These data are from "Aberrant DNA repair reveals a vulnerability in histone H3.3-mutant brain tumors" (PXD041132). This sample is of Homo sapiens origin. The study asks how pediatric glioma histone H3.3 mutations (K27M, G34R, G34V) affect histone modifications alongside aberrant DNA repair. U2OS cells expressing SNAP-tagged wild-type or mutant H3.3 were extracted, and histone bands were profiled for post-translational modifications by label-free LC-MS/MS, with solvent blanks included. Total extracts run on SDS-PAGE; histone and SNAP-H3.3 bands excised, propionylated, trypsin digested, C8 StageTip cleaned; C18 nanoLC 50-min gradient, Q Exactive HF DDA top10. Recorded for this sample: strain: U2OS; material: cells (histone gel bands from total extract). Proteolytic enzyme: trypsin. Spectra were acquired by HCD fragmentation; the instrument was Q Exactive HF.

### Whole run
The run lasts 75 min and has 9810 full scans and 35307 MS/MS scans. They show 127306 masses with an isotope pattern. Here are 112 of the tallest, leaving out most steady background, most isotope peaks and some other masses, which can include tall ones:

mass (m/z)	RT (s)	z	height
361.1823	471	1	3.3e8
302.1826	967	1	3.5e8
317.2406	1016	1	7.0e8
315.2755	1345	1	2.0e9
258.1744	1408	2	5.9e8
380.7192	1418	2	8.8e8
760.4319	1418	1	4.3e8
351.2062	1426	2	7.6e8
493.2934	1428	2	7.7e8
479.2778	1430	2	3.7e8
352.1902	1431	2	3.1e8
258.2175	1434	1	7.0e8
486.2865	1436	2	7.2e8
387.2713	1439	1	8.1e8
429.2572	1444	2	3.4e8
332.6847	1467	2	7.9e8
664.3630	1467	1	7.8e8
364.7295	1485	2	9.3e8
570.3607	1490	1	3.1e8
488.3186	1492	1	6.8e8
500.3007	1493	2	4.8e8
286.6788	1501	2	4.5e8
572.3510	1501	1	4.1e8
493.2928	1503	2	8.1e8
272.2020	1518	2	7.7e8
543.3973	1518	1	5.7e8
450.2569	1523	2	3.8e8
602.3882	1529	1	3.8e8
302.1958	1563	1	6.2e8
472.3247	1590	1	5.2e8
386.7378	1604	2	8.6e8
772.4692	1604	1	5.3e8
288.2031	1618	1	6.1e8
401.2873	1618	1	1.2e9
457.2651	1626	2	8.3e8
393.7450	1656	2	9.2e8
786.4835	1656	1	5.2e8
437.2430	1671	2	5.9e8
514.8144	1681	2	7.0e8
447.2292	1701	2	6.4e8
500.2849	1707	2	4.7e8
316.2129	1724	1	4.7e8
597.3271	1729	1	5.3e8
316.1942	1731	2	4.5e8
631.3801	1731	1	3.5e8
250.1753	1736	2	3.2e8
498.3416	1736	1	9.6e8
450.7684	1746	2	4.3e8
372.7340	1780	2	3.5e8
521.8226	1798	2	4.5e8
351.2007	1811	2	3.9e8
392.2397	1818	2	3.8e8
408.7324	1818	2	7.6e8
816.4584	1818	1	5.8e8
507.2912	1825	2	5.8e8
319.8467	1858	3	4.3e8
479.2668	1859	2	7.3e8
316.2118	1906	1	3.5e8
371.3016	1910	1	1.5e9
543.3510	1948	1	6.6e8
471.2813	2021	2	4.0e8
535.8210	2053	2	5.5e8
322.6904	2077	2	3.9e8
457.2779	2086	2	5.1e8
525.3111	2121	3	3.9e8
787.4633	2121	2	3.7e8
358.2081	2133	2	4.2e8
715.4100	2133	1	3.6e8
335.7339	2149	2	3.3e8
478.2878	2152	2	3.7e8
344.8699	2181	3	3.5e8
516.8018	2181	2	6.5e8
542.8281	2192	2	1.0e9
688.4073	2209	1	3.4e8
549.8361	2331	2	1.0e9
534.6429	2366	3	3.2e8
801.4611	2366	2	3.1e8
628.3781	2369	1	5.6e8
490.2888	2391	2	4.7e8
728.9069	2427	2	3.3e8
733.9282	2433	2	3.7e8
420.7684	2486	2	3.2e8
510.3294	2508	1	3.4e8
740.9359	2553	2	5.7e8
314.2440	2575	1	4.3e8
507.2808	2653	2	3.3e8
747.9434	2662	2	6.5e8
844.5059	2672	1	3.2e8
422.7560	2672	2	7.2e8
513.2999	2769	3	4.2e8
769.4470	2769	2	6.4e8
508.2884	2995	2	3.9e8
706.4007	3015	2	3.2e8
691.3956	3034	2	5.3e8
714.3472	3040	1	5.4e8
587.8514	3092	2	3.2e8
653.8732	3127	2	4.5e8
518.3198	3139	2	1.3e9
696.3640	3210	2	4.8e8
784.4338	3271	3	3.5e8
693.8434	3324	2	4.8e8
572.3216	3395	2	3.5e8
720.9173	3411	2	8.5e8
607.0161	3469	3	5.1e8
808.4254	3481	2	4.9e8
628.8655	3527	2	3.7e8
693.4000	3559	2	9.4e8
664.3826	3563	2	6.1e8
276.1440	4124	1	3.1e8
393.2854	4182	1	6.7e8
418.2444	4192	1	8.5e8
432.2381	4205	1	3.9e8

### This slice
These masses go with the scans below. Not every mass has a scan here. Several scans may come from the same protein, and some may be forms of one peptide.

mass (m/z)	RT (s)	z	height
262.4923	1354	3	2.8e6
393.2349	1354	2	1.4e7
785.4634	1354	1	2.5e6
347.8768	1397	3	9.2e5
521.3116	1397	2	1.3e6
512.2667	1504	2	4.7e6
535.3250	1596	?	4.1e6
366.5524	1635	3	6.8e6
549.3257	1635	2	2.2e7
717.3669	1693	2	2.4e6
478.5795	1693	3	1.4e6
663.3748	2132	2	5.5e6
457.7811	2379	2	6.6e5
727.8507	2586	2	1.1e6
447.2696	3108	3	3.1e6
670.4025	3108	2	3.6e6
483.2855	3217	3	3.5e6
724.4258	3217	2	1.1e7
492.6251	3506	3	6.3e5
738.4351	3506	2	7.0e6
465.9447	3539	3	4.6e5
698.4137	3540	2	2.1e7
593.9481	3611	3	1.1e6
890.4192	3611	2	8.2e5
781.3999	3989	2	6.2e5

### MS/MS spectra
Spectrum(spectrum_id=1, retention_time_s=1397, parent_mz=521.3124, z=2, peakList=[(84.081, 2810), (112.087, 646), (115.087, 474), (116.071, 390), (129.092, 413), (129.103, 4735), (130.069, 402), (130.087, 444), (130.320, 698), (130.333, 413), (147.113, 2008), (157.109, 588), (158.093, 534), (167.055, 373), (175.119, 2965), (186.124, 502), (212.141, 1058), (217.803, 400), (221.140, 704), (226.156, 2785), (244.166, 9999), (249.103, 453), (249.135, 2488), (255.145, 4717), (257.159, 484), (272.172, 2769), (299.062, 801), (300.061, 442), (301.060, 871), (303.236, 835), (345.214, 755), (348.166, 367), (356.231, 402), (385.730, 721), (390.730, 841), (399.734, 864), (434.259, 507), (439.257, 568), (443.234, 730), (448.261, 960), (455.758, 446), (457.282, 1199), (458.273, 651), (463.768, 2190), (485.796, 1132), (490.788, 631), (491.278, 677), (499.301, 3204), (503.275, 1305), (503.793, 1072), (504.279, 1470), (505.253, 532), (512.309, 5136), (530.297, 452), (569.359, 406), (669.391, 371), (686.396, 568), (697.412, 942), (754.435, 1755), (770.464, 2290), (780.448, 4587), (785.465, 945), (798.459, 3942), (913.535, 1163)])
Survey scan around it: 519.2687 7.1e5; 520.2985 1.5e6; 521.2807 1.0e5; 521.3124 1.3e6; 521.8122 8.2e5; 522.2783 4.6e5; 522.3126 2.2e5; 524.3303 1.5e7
Interpreted peaks: 147.11 is y1, 244.17 is y2, 345.21 is y3, 530.30 is y5, 686.40 is y6, 785.47 is y7, 457.28 is y8^2, 485.80 is y9^2, 257.16 is b3, 356.23 is b4, 569.36 is b6, 697.41 is b7, 798.46 is b8, 399.73 is b8^2, 448.26 is b9^2, 129.10 is y1-18, 130.09 is y1-17, 226.16 is y2-18, 780.45 is b8-18, 390.73 is b8-18^2, 439.26 is b9-18^2, 770.46 is a8, 512.31 is parent-18^2, 186.12 is int(GK), 443.23 is int(RGQT), 84.08 is immonium K-17, 112.09 is immonium R-17
Putative peptide: AGKVRGQTPK (almost certain)
Protein: Ubiquitin-like FUBI-ribosomal protein eS30 fusion protein (FAU, P62861)

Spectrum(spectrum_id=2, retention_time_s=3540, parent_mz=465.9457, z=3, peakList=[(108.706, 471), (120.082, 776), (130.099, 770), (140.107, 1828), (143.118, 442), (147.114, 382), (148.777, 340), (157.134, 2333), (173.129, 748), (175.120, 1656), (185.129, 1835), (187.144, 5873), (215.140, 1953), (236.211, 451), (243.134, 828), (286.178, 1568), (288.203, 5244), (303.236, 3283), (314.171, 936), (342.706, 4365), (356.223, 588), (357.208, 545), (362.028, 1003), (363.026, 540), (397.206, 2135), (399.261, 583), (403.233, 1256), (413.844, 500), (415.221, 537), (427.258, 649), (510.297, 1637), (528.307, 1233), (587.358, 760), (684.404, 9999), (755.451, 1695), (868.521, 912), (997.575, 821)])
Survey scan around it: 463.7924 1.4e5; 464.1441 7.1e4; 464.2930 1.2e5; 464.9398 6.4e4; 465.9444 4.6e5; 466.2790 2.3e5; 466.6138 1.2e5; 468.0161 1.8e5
Interpreted peaks: 175.12 is y1, 288.20 is y2, 403.23 is y3, 587.36 is y4, 684.40 is y5, 342.71 is y5^2, 755.45 is y6, 868.52 is y7, 997.58 is y8, 215.14 is b2, 286.18 is b3, 399.26 is b4, 528.31 is b5, 510.30 is b5-18, 187.14 is a2, 157.13 is int(LA-28), 185.13 is int(LA), 243.13 is int(LE), 314.17 is int(ALE), 397.21 is int(PK(prop)D), 427.26 is int(LALE)
Putative peptide: TLALELAPK(prop)DIR (highly likely)
Protein: Dehydrogenase/reductase SDR family member 2, mitochondrial (DHRS2, Q13268)

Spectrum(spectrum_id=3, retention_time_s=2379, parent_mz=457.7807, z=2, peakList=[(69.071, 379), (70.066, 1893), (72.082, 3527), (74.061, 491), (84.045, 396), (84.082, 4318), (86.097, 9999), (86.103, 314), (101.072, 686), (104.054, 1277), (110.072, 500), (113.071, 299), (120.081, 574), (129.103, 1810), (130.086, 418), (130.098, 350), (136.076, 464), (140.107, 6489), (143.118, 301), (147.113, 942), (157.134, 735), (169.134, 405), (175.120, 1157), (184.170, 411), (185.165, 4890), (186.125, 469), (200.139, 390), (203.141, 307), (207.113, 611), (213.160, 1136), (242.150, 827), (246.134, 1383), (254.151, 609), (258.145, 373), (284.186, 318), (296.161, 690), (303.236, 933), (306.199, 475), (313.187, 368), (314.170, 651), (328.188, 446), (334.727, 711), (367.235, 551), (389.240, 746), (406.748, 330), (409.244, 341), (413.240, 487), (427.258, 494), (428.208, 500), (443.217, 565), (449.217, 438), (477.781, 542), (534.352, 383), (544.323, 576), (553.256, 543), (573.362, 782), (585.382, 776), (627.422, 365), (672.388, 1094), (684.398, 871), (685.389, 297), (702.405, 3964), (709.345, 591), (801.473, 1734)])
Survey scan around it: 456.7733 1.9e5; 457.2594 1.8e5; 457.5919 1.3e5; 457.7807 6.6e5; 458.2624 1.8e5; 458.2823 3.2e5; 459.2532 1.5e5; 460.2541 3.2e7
Interpreted peaks: 147.11 is y1, 389.24 is y3, 573.36 is y4, 702.41 is y5, 801.47 is y6, 213.16 is b2, 129.10 is y1-18, 130.09 is y1-17, 258.15 is y2-18, 684.40 is y5-18, 185.17 is a2, 296.16 is int(EK(prop)-18), 314.17 is int(EK(prop)), 409.24 is int(EK(prop)L-18), 413.24 is int(VEK(prop)), 427.26 is int(EK(prop)L), 72.08 is immonium V, 84.05 is immonium E-18, 84.08 is immonium K-17, 86.10 is immonium L/I
Putative peptide: IVEK(prop)LEK (highly likely)
Protein: Trifunctional enzyme subunit alpha, mitochondrial (HADHA, P40939) (or a close relative)

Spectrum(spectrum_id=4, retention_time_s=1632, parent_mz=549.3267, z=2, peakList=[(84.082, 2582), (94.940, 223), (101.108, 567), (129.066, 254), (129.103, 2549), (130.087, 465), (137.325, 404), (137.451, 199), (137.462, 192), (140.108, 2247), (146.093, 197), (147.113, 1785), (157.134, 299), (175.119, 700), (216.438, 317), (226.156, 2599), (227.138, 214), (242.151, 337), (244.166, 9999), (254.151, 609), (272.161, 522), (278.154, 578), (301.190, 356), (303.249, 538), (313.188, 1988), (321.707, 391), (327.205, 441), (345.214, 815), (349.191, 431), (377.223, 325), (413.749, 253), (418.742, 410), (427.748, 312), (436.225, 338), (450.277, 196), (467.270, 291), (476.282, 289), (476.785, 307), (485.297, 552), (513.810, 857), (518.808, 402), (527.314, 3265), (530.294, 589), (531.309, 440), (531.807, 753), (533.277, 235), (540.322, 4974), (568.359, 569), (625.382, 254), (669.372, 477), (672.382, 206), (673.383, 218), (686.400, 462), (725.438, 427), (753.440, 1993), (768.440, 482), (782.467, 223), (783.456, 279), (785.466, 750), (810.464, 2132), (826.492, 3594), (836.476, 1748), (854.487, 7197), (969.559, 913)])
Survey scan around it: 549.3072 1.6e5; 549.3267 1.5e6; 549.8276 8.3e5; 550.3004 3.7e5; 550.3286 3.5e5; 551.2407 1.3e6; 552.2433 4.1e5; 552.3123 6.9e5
Against scan 1, this peptide measures about 56.03 Da heavier. Shared peaks include that scan's y1, y2, y3, y5, y6 and y7. Shifted by that mass, divided by the ion's charge: that scan's b3 to 313.19, b6 to 625.38, b7 to 753.44, b8 to 854.49, b8^2 to 427.75.
Interpreted peaks: 147.11 is y1, 244.17 is y2, 345.21 is y3, 530.29 is y5, 686.40 is y6, 785.47 is y7, 485.30 is y8^2, 513.81 is y9^2, 129.07 is b2, 313.19 is b3, 568.36 is b5, 625.38 is b6, 753.44 is b7, 377.22 is b7^2, 854.49 is b8, 427.75 is b8^2, 129.10 is y1-18, 130.09 is y1-17, 226.16 is y2-18, 227.14 is y2-17, 327.21 is y3-18, 669.37 is y6-17, 768.44 is y7-17, 476.79 is y8-17^2, 836.48 is b8-18, 418.74 is b8-18^2, 467.27 is b9-18^2, 826.49 is a8, 540.32 is parent-18^2, 242.15 is int(GK(prop)), 84.08 is immonium K-17, 101.11 is immonium K
Putative peptide: AGK(prop)VRGQTPK (highly likely)
Protein: Ubiquitin-like FUBI-ribosomal protein eS30 fusion protein (FAU, P62861)

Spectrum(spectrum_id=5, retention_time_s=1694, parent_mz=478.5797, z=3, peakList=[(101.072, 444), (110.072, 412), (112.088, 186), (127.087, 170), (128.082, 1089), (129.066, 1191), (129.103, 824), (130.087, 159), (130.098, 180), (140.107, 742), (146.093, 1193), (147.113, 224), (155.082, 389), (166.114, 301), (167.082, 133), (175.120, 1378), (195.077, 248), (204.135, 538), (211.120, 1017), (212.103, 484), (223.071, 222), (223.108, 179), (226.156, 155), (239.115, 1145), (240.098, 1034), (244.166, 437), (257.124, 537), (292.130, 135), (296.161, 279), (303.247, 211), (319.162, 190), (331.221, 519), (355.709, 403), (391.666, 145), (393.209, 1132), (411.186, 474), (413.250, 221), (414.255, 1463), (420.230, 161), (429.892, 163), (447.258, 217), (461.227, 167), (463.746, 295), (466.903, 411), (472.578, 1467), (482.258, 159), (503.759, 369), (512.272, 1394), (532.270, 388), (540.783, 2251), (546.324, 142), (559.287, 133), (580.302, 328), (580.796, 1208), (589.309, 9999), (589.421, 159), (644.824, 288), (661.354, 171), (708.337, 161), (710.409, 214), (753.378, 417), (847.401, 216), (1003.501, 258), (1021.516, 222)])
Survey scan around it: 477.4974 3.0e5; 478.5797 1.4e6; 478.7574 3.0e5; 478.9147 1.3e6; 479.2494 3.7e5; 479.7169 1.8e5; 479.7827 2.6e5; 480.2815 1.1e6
Interpreted peaks: 175.12 is y1, 331.22 is y2, 166.11 is y2^2, 710.41 is y5, 355.71 is y5^2, 420.23 is y6^2, 463.75 is y7^2, 512.27 is y8^2, 540.78 is y9^2, 589.31 is y10^2, 393.21 is y10^3, 257.12 is b2, 503.76 is y8-17^2, 532.27 is y9-17^2, 580.30 is y10-18^2, 580.80 is y10-17^2, 644.82 is y11-17^2, 239.12 is b2-18, 240.10 is b2-17, 101.07 is a1, 472.58 is parent-18^3, 127.09 is int(PG-28), 155.08 is int(PG), 110.07 is immonium H, 112.09 is immonium R-17
Putative peptide: QQPGPSEHIERR (almost certain)
Protein: Vasodilator-stimulated phosphoprotein (VASP, P50552)

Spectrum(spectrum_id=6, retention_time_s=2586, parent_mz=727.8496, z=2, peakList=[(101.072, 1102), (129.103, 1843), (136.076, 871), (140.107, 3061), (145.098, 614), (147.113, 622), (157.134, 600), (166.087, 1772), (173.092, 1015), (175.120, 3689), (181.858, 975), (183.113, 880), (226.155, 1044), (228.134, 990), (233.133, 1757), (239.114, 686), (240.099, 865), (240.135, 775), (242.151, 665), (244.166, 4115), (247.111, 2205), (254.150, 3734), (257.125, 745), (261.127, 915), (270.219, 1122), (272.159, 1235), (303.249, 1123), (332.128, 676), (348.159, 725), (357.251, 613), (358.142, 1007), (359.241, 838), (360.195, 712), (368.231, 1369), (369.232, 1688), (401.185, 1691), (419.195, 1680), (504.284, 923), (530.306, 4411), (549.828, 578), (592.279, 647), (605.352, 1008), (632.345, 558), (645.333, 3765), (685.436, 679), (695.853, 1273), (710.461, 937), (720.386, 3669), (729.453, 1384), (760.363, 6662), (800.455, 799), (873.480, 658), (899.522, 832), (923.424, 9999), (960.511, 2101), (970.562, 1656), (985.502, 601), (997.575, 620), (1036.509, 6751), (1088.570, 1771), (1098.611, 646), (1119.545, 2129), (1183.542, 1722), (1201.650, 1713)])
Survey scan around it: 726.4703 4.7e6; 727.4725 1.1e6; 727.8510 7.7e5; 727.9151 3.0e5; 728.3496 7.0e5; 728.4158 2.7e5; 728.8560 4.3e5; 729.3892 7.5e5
Interpreted peaks: 175.12 is y1, 359.24 is y2, 530.31 is y4, 645.33 is y5, 760.36 is y6, 923.42 is y7, 1036.51 is y8, 1183.54 is y9, 592.28 is y9^2, 173.09 is b2, 272.16 is b3, 419.20 is b4, 1119.55 is y9-64, 254.15 is b3-18, 401.19 is b4-18, 145.10 is a2, 244.17 is a3, 695.85 is parent-64^2, 233.13 is int(M(ox)L-28), 247.11 is int(VM(ox)), 261.13 is int(M(ox)L), 348.16 is int(TVM(ox)), 360.20 is int(VM(ox)L), 136.08 is immonium Y
Putative peptide: ATVM(ox)LYDDGNK(prop)R (highly likely)
Protein: Vasodilator-stimulated phosphoprotein (VASP, P50552)

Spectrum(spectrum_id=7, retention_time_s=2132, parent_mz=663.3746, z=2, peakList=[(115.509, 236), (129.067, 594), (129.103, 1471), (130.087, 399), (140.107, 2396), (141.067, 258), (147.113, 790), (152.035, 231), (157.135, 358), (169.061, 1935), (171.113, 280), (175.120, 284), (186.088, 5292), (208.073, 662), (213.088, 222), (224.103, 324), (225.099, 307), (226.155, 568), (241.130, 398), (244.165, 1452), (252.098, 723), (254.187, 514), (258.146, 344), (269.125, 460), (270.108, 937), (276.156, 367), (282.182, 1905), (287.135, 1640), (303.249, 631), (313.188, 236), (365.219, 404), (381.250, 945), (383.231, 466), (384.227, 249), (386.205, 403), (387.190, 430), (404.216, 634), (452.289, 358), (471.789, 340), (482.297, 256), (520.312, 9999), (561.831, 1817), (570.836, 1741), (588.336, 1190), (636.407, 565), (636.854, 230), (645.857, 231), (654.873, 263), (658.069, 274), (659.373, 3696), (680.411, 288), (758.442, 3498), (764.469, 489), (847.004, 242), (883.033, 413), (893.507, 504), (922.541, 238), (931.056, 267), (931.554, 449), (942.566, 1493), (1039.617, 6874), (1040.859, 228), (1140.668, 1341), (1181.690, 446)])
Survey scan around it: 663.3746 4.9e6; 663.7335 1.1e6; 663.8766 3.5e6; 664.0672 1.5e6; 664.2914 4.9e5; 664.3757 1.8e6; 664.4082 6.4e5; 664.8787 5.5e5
Interpreted peaks: 147.11 is y1, 276.16 is y2, 404.22 is y3, 588.34 is y4, 659.37 is y5, 758.44 is y6, 942.57 is y7, 471.79 is y7^2, 1039.62 is y8, 520.31 is y8^2, 1140.67 is y9, 570.84 is y9^2, 186.09 is b2, 287.14 is b3, 922.54 is b8, 129.10 is y1-18, 130.09 is y1-17, 258.15 is y2-18, 386.21 is y3-18, 387.19 is y3-17, 561.83 is y9-18^2, 169.06 is b2-17, 269.13 is b3-18, 270.11 is b3-17, 171.11 is int(VA), 254.19 is int(PK(prop)-28), 282.18 is int(PK(prop)), 313.19 is int(K(prop)Q), 365.22 is int(TPK(prop)-18), 381.25 is int(PK(prop)V), 383.23 is int(TPK(prop)), 384.23 is int(AK(prop)Q), 452.29 is int(PK(prop)VA), 482.30 is int(TPK(prop)V), 636.41 is int(PK(prop)VAK(prop)), 764.47 is int(PK(prop)VAK(prop)Q)
Putative peptide: GQTPK(prop)VAK(prop)QEK (highly likely)
Protein: Ubiquitin-like FUBI-ribosomal protein eS30 fusion protein (FAU, P62861)

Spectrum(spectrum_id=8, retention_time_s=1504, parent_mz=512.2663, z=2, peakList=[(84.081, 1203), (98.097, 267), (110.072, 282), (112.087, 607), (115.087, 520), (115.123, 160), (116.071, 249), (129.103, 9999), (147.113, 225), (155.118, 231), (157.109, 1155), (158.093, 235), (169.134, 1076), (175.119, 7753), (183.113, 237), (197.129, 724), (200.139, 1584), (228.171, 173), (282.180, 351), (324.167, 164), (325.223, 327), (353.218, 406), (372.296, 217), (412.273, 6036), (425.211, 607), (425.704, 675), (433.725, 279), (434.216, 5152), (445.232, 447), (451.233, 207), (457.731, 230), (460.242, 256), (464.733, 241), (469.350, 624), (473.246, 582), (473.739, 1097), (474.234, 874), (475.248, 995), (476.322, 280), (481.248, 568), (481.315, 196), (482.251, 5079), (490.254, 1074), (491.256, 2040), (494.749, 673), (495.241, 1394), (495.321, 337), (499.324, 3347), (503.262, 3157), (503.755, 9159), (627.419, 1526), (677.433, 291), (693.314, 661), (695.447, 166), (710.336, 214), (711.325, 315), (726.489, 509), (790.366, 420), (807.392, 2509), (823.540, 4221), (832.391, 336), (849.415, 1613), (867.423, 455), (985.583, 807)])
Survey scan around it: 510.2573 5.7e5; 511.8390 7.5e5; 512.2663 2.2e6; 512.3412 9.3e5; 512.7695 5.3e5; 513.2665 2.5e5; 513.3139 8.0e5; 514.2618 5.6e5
Interpreted peaks: 175.12 is y1, 711.33 is y5, 867.42 is y6, 434.22 is y6^2, 849.42 is b6, 425.21 is b6^2, 157.11 is y1-18, 158.09 is y1-17, 425.70 is y6-17^2, 832.39 is b6-17, 503.26 is parent-18^2, 503.76 is parent-17^2, 112.09 is immonium R-17
Putative peptide: RRMQYNR (about even)

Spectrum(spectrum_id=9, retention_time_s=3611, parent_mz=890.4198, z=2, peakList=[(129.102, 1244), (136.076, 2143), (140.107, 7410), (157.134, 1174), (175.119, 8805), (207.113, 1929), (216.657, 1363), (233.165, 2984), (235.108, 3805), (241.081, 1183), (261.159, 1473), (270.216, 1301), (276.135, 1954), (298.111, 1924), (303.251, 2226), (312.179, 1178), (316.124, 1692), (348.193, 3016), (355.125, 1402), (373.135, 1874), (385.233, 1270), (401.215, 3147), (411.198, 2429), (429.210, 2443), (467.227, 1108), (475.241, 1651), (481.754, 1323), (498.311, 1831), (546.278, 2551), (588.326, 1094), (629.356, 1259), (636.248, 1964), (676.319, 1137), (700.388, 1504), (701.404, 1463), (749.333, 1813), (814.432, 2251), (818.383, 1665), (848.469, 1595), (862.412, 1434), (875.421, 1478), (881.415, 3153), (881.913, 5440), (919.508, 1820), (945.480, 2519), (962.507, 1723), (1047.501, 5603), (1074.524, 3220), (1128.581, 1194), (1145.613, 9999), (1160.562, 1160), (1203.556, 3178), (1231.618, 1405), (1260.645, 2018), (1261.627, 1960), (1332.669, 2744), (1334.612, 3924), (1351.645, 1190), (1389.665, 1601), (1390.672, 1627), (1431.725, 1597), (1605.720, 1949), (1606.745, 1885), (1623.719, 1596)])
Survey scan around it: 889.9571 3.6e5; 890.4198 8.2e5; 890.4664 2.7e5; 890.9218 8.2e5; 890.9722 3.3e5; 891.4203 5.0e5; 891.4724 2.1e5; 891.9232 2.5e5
Interpreted peaks: 175.12 is y1, 962.51 is y8, 481.75 is y8^2, 546.28 is y9^2, 1351.65 is y11, 676.32 is y11^2, 818.38 is y15^2, 316.12 is b5, 429.21 is b6, 1605.72 is b16, 385.23 is y3-17, 498.31 is y4-17, 629.36 is y5-17, 700.39 is y6-17, 814.43 is y7-17, 945.48 is y8-17, 1074.52 is y9-17, 1203.56 is y10-17, 1334.61 is y11-17, 298.11 is b5-18, 411.20 is b6-18, 401.22 is a6, 881.42 is parent-18^2, 881.91 is parent-17^2
Putative peptide: SGGGGLMEEMNAMLARR (highly likely)
Protein: Vasodilator-stimulated phosphoprotein (VASP, P50552)

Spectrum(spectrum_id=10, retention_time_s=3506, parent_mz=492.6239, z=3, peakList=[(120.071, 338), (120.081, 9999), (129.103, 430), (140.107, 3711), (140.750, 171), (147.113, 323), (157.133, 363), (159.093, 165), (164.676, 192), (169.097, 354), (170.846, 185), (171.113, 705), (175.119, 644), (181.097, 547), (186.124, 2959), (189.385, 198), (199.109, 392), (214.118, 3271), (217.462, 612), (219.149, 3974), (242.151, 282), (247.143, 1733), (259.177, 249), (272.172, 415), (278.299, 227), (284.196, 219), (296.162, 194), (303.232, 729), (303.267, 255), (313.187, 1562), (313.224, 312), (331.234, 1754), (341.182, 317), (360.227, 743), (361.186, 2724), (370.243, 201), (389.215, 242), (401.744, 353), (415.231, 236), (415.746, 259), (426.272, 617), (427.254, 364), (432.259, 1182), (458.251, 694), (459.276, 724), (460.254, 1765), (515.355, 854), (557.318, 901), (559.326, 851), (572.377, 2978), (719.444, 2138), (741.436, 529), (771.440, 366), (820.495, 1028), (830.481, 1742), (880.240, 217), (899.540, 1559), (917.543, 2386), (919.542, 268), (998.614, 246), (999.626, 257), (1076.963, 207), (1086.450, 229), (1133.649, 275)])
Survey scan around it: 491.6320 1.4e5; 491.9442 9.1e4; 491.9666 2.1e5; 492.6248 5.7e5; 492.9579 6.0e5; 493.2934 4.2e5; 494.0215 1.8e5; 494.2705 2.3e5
Interpreted peaks: 147.11 is y1, 331.23 is y2, 515.36 is y3, 572.38 is y4, 719.44 is y5, 360.23 is y5^2, 820.50 is y6, 917.54 is y7, 459.28 is y7^2, 247.14 is b2, 361.19 is b3, 460.25 is b4, 559.33 is b5, 129.10 is y1-18, 313.22 is y2-18, 401.74 is y6-18^2, 899.54 is y7-18, 998.61 is y8-18, 219.15 is a2, 432.26 is a4, 171.11 is int(PT-28), 181.10 is int(PT-18), 186.12 is int(VN-28), 199.11 is int(PT), 214.12 is int(VN), 242.15 is int(GK(prop)), 313.19 is int(VNV), 389.22 is int(FGK(prop)), 426.27 is int(GK(prop)K(prop)), 771.44 is int(PTFGK(prop)K(prop)), 120.08 is immonium F, 999.63 is y8-18 isotope
Putative peptide: FVNVVPTFGK(prop)K(prop)K (highly likely)
Protein: Ubiquitin-like FUBI-ribosomal protein eS30 fusion protein (FAU, P62861)

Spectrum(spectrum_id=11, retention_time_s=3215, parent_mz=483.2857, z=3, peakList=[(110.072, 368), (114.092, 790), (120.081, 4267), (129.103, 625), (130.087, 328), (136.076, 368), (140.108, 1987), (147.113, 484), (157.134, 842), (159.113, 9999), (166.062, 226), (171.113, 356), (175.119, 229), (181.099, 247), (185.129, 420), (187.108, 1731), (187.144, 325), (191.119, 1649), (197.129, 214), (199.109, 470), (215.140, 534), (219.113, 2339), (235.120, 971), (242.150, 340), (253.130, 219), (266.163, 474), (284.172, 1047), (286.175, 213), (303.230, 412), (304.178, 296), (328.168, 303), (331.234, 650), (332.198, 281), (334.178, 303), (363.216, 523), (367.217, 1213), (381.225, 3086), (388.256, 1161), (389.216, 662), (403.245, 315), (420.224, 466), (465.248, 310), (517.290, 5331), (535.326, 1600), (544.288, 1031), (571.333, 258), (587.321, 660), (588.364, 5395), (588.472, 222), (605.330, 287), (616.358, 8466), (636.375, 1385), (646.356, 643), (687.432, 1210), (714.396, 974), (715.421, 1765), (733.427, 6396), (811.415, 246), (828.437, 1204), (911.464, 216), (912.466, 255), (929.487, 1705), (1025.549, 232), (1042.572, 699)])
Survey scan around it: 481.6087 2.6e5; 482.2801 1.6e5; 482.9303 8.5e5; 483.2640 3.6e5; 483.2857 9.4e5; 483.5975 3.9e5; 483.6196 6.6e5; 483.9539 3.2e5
Interpreted peaks: 147.11 is y1, 331.23 is y2, 388.26 is y3, 535.33 is y4, 636.38 is y5, 733.43 is y6, 367.22 is y6^2, 304.18 is b2, 403.25 is b3, 517.29 is b4, 616.36 is b5, 715.42 is b6, 129.10 is y1-18, 130.09 is y1-17, 588.36 is a5, 687.43 is a6, 171.11 is int(PT-28), 181.10 is int(PT-18), 197.13 is int(VP), 199.11 is int(PT), 242.15 is int(GK(prop)), 389.22 is int(FGK(prop)), 587.32 is int(PTFGK(prop)), 120.08 is immonium F
Putative peptide: RFVNVVPTFGK(prop)K (highly likely)
Protein: Ubiquitin-like FUBI-ribosomal protein eS30 fusion protein (FAU, P62861)

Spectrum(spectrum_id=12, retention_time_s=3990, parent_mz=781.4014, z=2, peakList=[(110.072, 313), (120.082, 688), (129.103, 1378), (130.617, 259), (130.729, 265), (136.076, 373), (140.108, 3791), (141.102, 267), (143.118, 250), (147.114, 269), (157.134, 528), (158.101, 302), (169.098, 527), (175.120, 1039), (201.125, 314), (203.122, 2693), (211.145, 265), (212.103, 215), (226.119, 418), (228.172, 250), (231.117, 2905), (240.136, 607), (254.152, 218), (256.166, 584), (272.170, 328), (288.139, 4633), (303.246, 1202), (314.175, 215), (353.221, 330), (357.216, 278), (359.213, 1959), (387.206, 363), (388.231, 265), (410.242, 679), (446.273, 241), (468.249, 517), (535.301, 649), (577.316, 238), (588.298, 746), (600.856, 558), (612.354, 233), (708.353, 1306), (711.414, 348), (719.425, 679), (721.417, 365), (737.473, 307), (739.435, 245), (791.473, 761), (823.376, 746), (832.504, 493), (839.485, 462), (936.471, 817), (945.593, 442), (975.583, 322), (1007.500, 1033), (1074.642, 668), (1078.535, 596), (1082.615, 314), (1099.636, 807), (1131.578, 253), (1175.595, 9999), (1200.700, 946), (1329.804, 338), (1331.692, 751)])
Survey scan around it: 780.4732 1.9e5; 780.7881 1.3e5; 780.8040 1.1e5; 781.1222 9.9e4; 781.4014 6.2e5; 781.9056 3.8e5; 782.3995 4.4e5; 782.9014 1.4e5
Interpreted peaks: 175.12 is y1, 446.27 is y4, 577.32 is y5, 708.35 is y6, 823.38 is y7, 936.47 is y8, 1007.50 is y9, 1078.54 is y10, 1175.60 is y11, 588.30 is y11^2, 1331.69 is y13, 231.12 is b2, 288.14 is b3, 387.21 is b4, 721.42 is b8-18, 203.12 is a2, 359.21 is a4, 141.10 is int(PA-28), 169.10 is int(PA), 240.14 is int(PAA), 254.15 is int(GVP), 256.17 is int(VGV), 353.22 is int(VGVP), 468.25 is int(PAALD)
Putative peptide: MVGVPAALDMMLTGR (almost certain)
Protein: Trifunctional enzyme subunit alpha, mitochondrial (HADHA, P40939)

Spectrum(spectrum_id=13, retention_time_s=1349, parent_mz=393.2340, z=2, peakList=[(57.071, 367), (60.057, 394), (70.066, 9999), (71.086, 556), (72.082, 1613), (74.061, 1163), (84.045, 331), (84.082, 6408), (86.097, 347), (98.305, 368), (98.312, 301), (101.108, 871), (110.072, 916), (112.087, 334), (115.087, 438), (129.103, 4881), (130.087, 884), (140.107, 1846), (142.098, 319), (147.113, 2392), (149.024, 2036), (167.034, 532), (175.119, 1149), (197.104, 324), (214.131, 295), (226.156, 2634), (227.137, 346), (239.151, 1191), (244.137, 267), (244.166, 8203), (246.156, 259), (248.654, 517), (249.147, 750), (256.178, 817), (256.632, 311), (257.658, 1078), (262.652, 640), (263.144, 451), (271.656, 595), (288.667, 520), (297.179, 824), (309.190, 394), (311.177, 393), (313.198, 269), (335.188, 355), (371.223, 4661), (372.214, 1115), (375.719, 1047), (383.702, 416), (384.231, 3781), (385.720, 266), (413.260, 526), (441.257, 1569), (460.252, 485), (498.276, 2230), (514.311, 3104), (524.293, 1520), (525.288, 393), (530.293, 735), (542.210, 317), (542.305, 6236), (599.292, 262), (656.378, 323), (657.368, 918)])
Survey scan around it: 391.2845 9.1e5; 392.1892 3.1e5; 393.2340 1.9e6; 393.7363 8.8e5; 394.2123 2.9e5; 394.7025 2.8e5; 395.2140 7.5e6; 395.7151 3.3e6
Relative to scan 1, the neutral mass is about 256.16 Da lighter. The peaks in common include scan 1's y1, y2 and y5. Shifted by that mass, divided by the ion's charge: that scan's b6 to 313.20 (b3 here), b7 to 441.26 (b4 here), b8 to 542.31 (b5 here), b8^2 to 271.66 (b5^2 here).
Interpreted peaks: 147.11 is y1, 244.17 is y2, 530.29 is y5, 256.18 is b2, 313.20 is b3, 441.26 is b4, 542.31 is b5, 271.66 is b5^2, 129.10 is y1-18, 130.09 is y1-17, 226.16 is y2-18, 227.14 is y2-17, 335.19 is y6-17^2, 239.15 is b2-17, 524.29 is b5-18, 262.65 is b5-18^2, 263.14 is b5-17^2, 311.18 is b6-18^2, 413.26 is a4, 514.31 is a5, 384.23 is parent-18^2, 214.13 is int(RG), 70.07 is immonium P, 72.08 is immonium V, 74.06 is immonium T, 84.05 is immonium Q-17, 84.08 is immonium K-17, 101.11 is immonium K, 112.09 is immonium R-17
Putative peptide: VRGQTPK (highly likely)
Protein: Ubiquitin-like FUBI-ribosomal protein eS30 fusion protein (FAU, P62861)

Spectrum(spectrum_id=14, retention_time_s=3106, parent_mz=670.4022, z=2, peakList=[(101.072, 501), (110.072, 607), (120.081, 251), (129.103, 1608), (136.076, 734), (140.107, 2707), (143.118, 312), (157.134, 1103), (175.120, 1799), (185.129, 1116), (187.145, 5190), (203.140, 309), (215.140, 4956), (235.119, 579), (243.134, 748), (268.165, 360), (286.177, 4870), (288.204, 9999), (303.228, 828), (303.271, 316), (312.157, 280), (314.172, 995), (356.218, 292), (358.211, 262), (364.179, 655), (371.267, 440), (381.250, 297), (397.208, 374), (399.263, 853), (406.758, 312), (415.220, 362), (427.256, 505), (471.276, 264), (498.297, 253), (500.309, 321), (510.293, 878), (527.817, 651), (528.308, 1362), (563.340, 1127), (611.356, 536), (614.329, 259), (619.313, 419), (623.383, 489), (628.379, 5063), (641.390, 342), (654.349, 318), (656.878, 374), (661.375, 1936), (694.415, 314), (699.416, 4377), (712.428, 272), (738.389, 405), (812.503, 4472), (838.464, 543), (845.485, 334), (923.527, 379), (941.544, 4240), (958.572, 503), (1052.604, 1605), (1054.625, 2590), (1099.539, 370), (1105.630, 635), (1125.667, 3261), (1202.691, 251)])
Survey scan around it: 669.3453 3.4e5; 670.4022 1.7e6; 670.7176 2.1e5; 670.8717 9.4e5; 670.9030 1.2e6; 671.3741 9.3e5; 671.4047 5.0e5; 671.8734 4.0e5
Compared with scan 2, this peptide measures about 56.03 Da lighter. The peaks in common include that scan's b2, b3, b4, b5, y1 and y2. Shifted by that mass: that scan's y5 to 628.38, y6 to 699.42, y7 to 812.50, y8 to 941.54.
Interpreted peaks: 175.12 is y1, 288.20 is y2, 628.38 is y5, 699.42 is y6, 812.50 is y7, 406.76 is y7^2, 941.54 is y8, 471.28 is y8^2, 1054.63 is y9, 527.82 is y9^2, 1125.67 is y10, 563.34 is y10^2, 215.14 is b2, 286.18 is b3, 399.26 is b4, 528.31 is b5, 641.39 is b6, 712.43 is b7, 1052.60 is b10, 611.36 is y5-17, 923.53 is y8-18, 268.17 is b3-18, 381.25 is b4-18, 510.29 is b5-18, 623.38 is b6-18, 694.42 is b7-18, 187.15 is a2, 371.27 is a4, 500.31 is a5, 157.13 is int(LA-28), 185.13 is int(LA), 243.13 is int(LE), 314.17 is int(ALE), 356.22 is int(LEL), 427.26 is int(LALE)
Putative peptide: TLALELAPKDIR (almost certain)
Protein: Dehydrogenase/reductase SDR family member 2, mitochondrial (DHRS2, Q13268)

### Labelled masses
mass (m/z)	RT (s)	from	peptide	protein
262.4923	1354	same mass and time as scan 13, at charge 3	VRGQTPK	FAU
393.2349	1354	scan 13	VRGQTPK	FAU
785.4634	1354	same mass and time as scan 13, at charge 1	VRGQTPK	FAU
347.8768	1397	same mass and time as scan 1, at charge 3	AGKVRGQTPK	FAU
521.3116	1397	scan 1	AGKVRGQTPK	FAU
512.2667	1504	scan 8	RRMQYNR (uncertain)	-
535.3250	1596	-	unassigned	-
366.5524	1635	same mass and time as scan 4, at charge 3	AGK(prop)VRGQTPK	FAU
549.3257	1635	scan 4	AGK(prop)VRGQTPK	FAU
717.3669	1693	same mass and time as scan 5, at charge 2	QQPGPSEHIERR	VASP
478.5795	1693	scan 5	QQPGPSEHIERR	VASP
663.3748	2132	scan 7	GQTPK(prop)VAK(prop)QEK	FAU
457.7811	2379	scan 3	IVEK(prop)LEK	HADHA (or a close relative)
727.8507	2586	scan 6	ATVM(ox)LYDDGNK(prop)R	VASP
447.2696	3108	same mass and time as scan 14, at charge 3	TLALELAPKDIR	DHRS2
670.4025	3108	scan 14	TLALELAPKDIR	DHRS2
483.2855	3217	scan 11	RFVNVVPTFGK(prop)K	FAU
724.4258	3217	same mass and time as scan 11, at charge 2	RFVNVVPTFGK(prop)K	FAU
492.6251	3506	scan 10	FVNVVPTFGK(prop)K(prop)K	FAU
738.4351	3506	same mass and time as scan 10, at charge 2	FVNVVPTFGK(prop)K(prop)K	FAU
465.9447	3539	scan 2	TLALELAPK(prop)DIR	DHRS2
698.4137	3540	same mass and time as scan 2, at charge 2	TLALELAPK(prop)DIR	DHRS2
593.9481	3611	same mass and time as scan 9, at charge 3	SGGGGLMEEMNAMLARR	VASP
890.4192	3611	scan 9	SGGGGLMEEMNAMLARR	VASP
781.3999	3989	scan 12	MVGVPAALDMMLTGR	HADHA

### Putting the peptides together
- Scans 1, 4, 7, 10, 11 and 13: 5 peptides of Ubiquitin-like FUBI-ribosomal protein eS30 fusion protein (FAU, P62861). These scans cover residues 83-98 and 115-127 of its 133 residues.
- Scans 3 and 12: 2 peptides of Trifunctional enzyme subunit alpha, mitochondrial (HADHA, P40939). These scans cover residues 126-132 and 191-205 of its 763 residues. 1 of the peptides could also come from a close relative.
- Scans 5, 6 and 9: 3 peptides of Vasodilator-stimulated phosphoprotein (VASP, P50552). These scans cover residues 11-22, 144-155 and 258-274 of its 380 residues.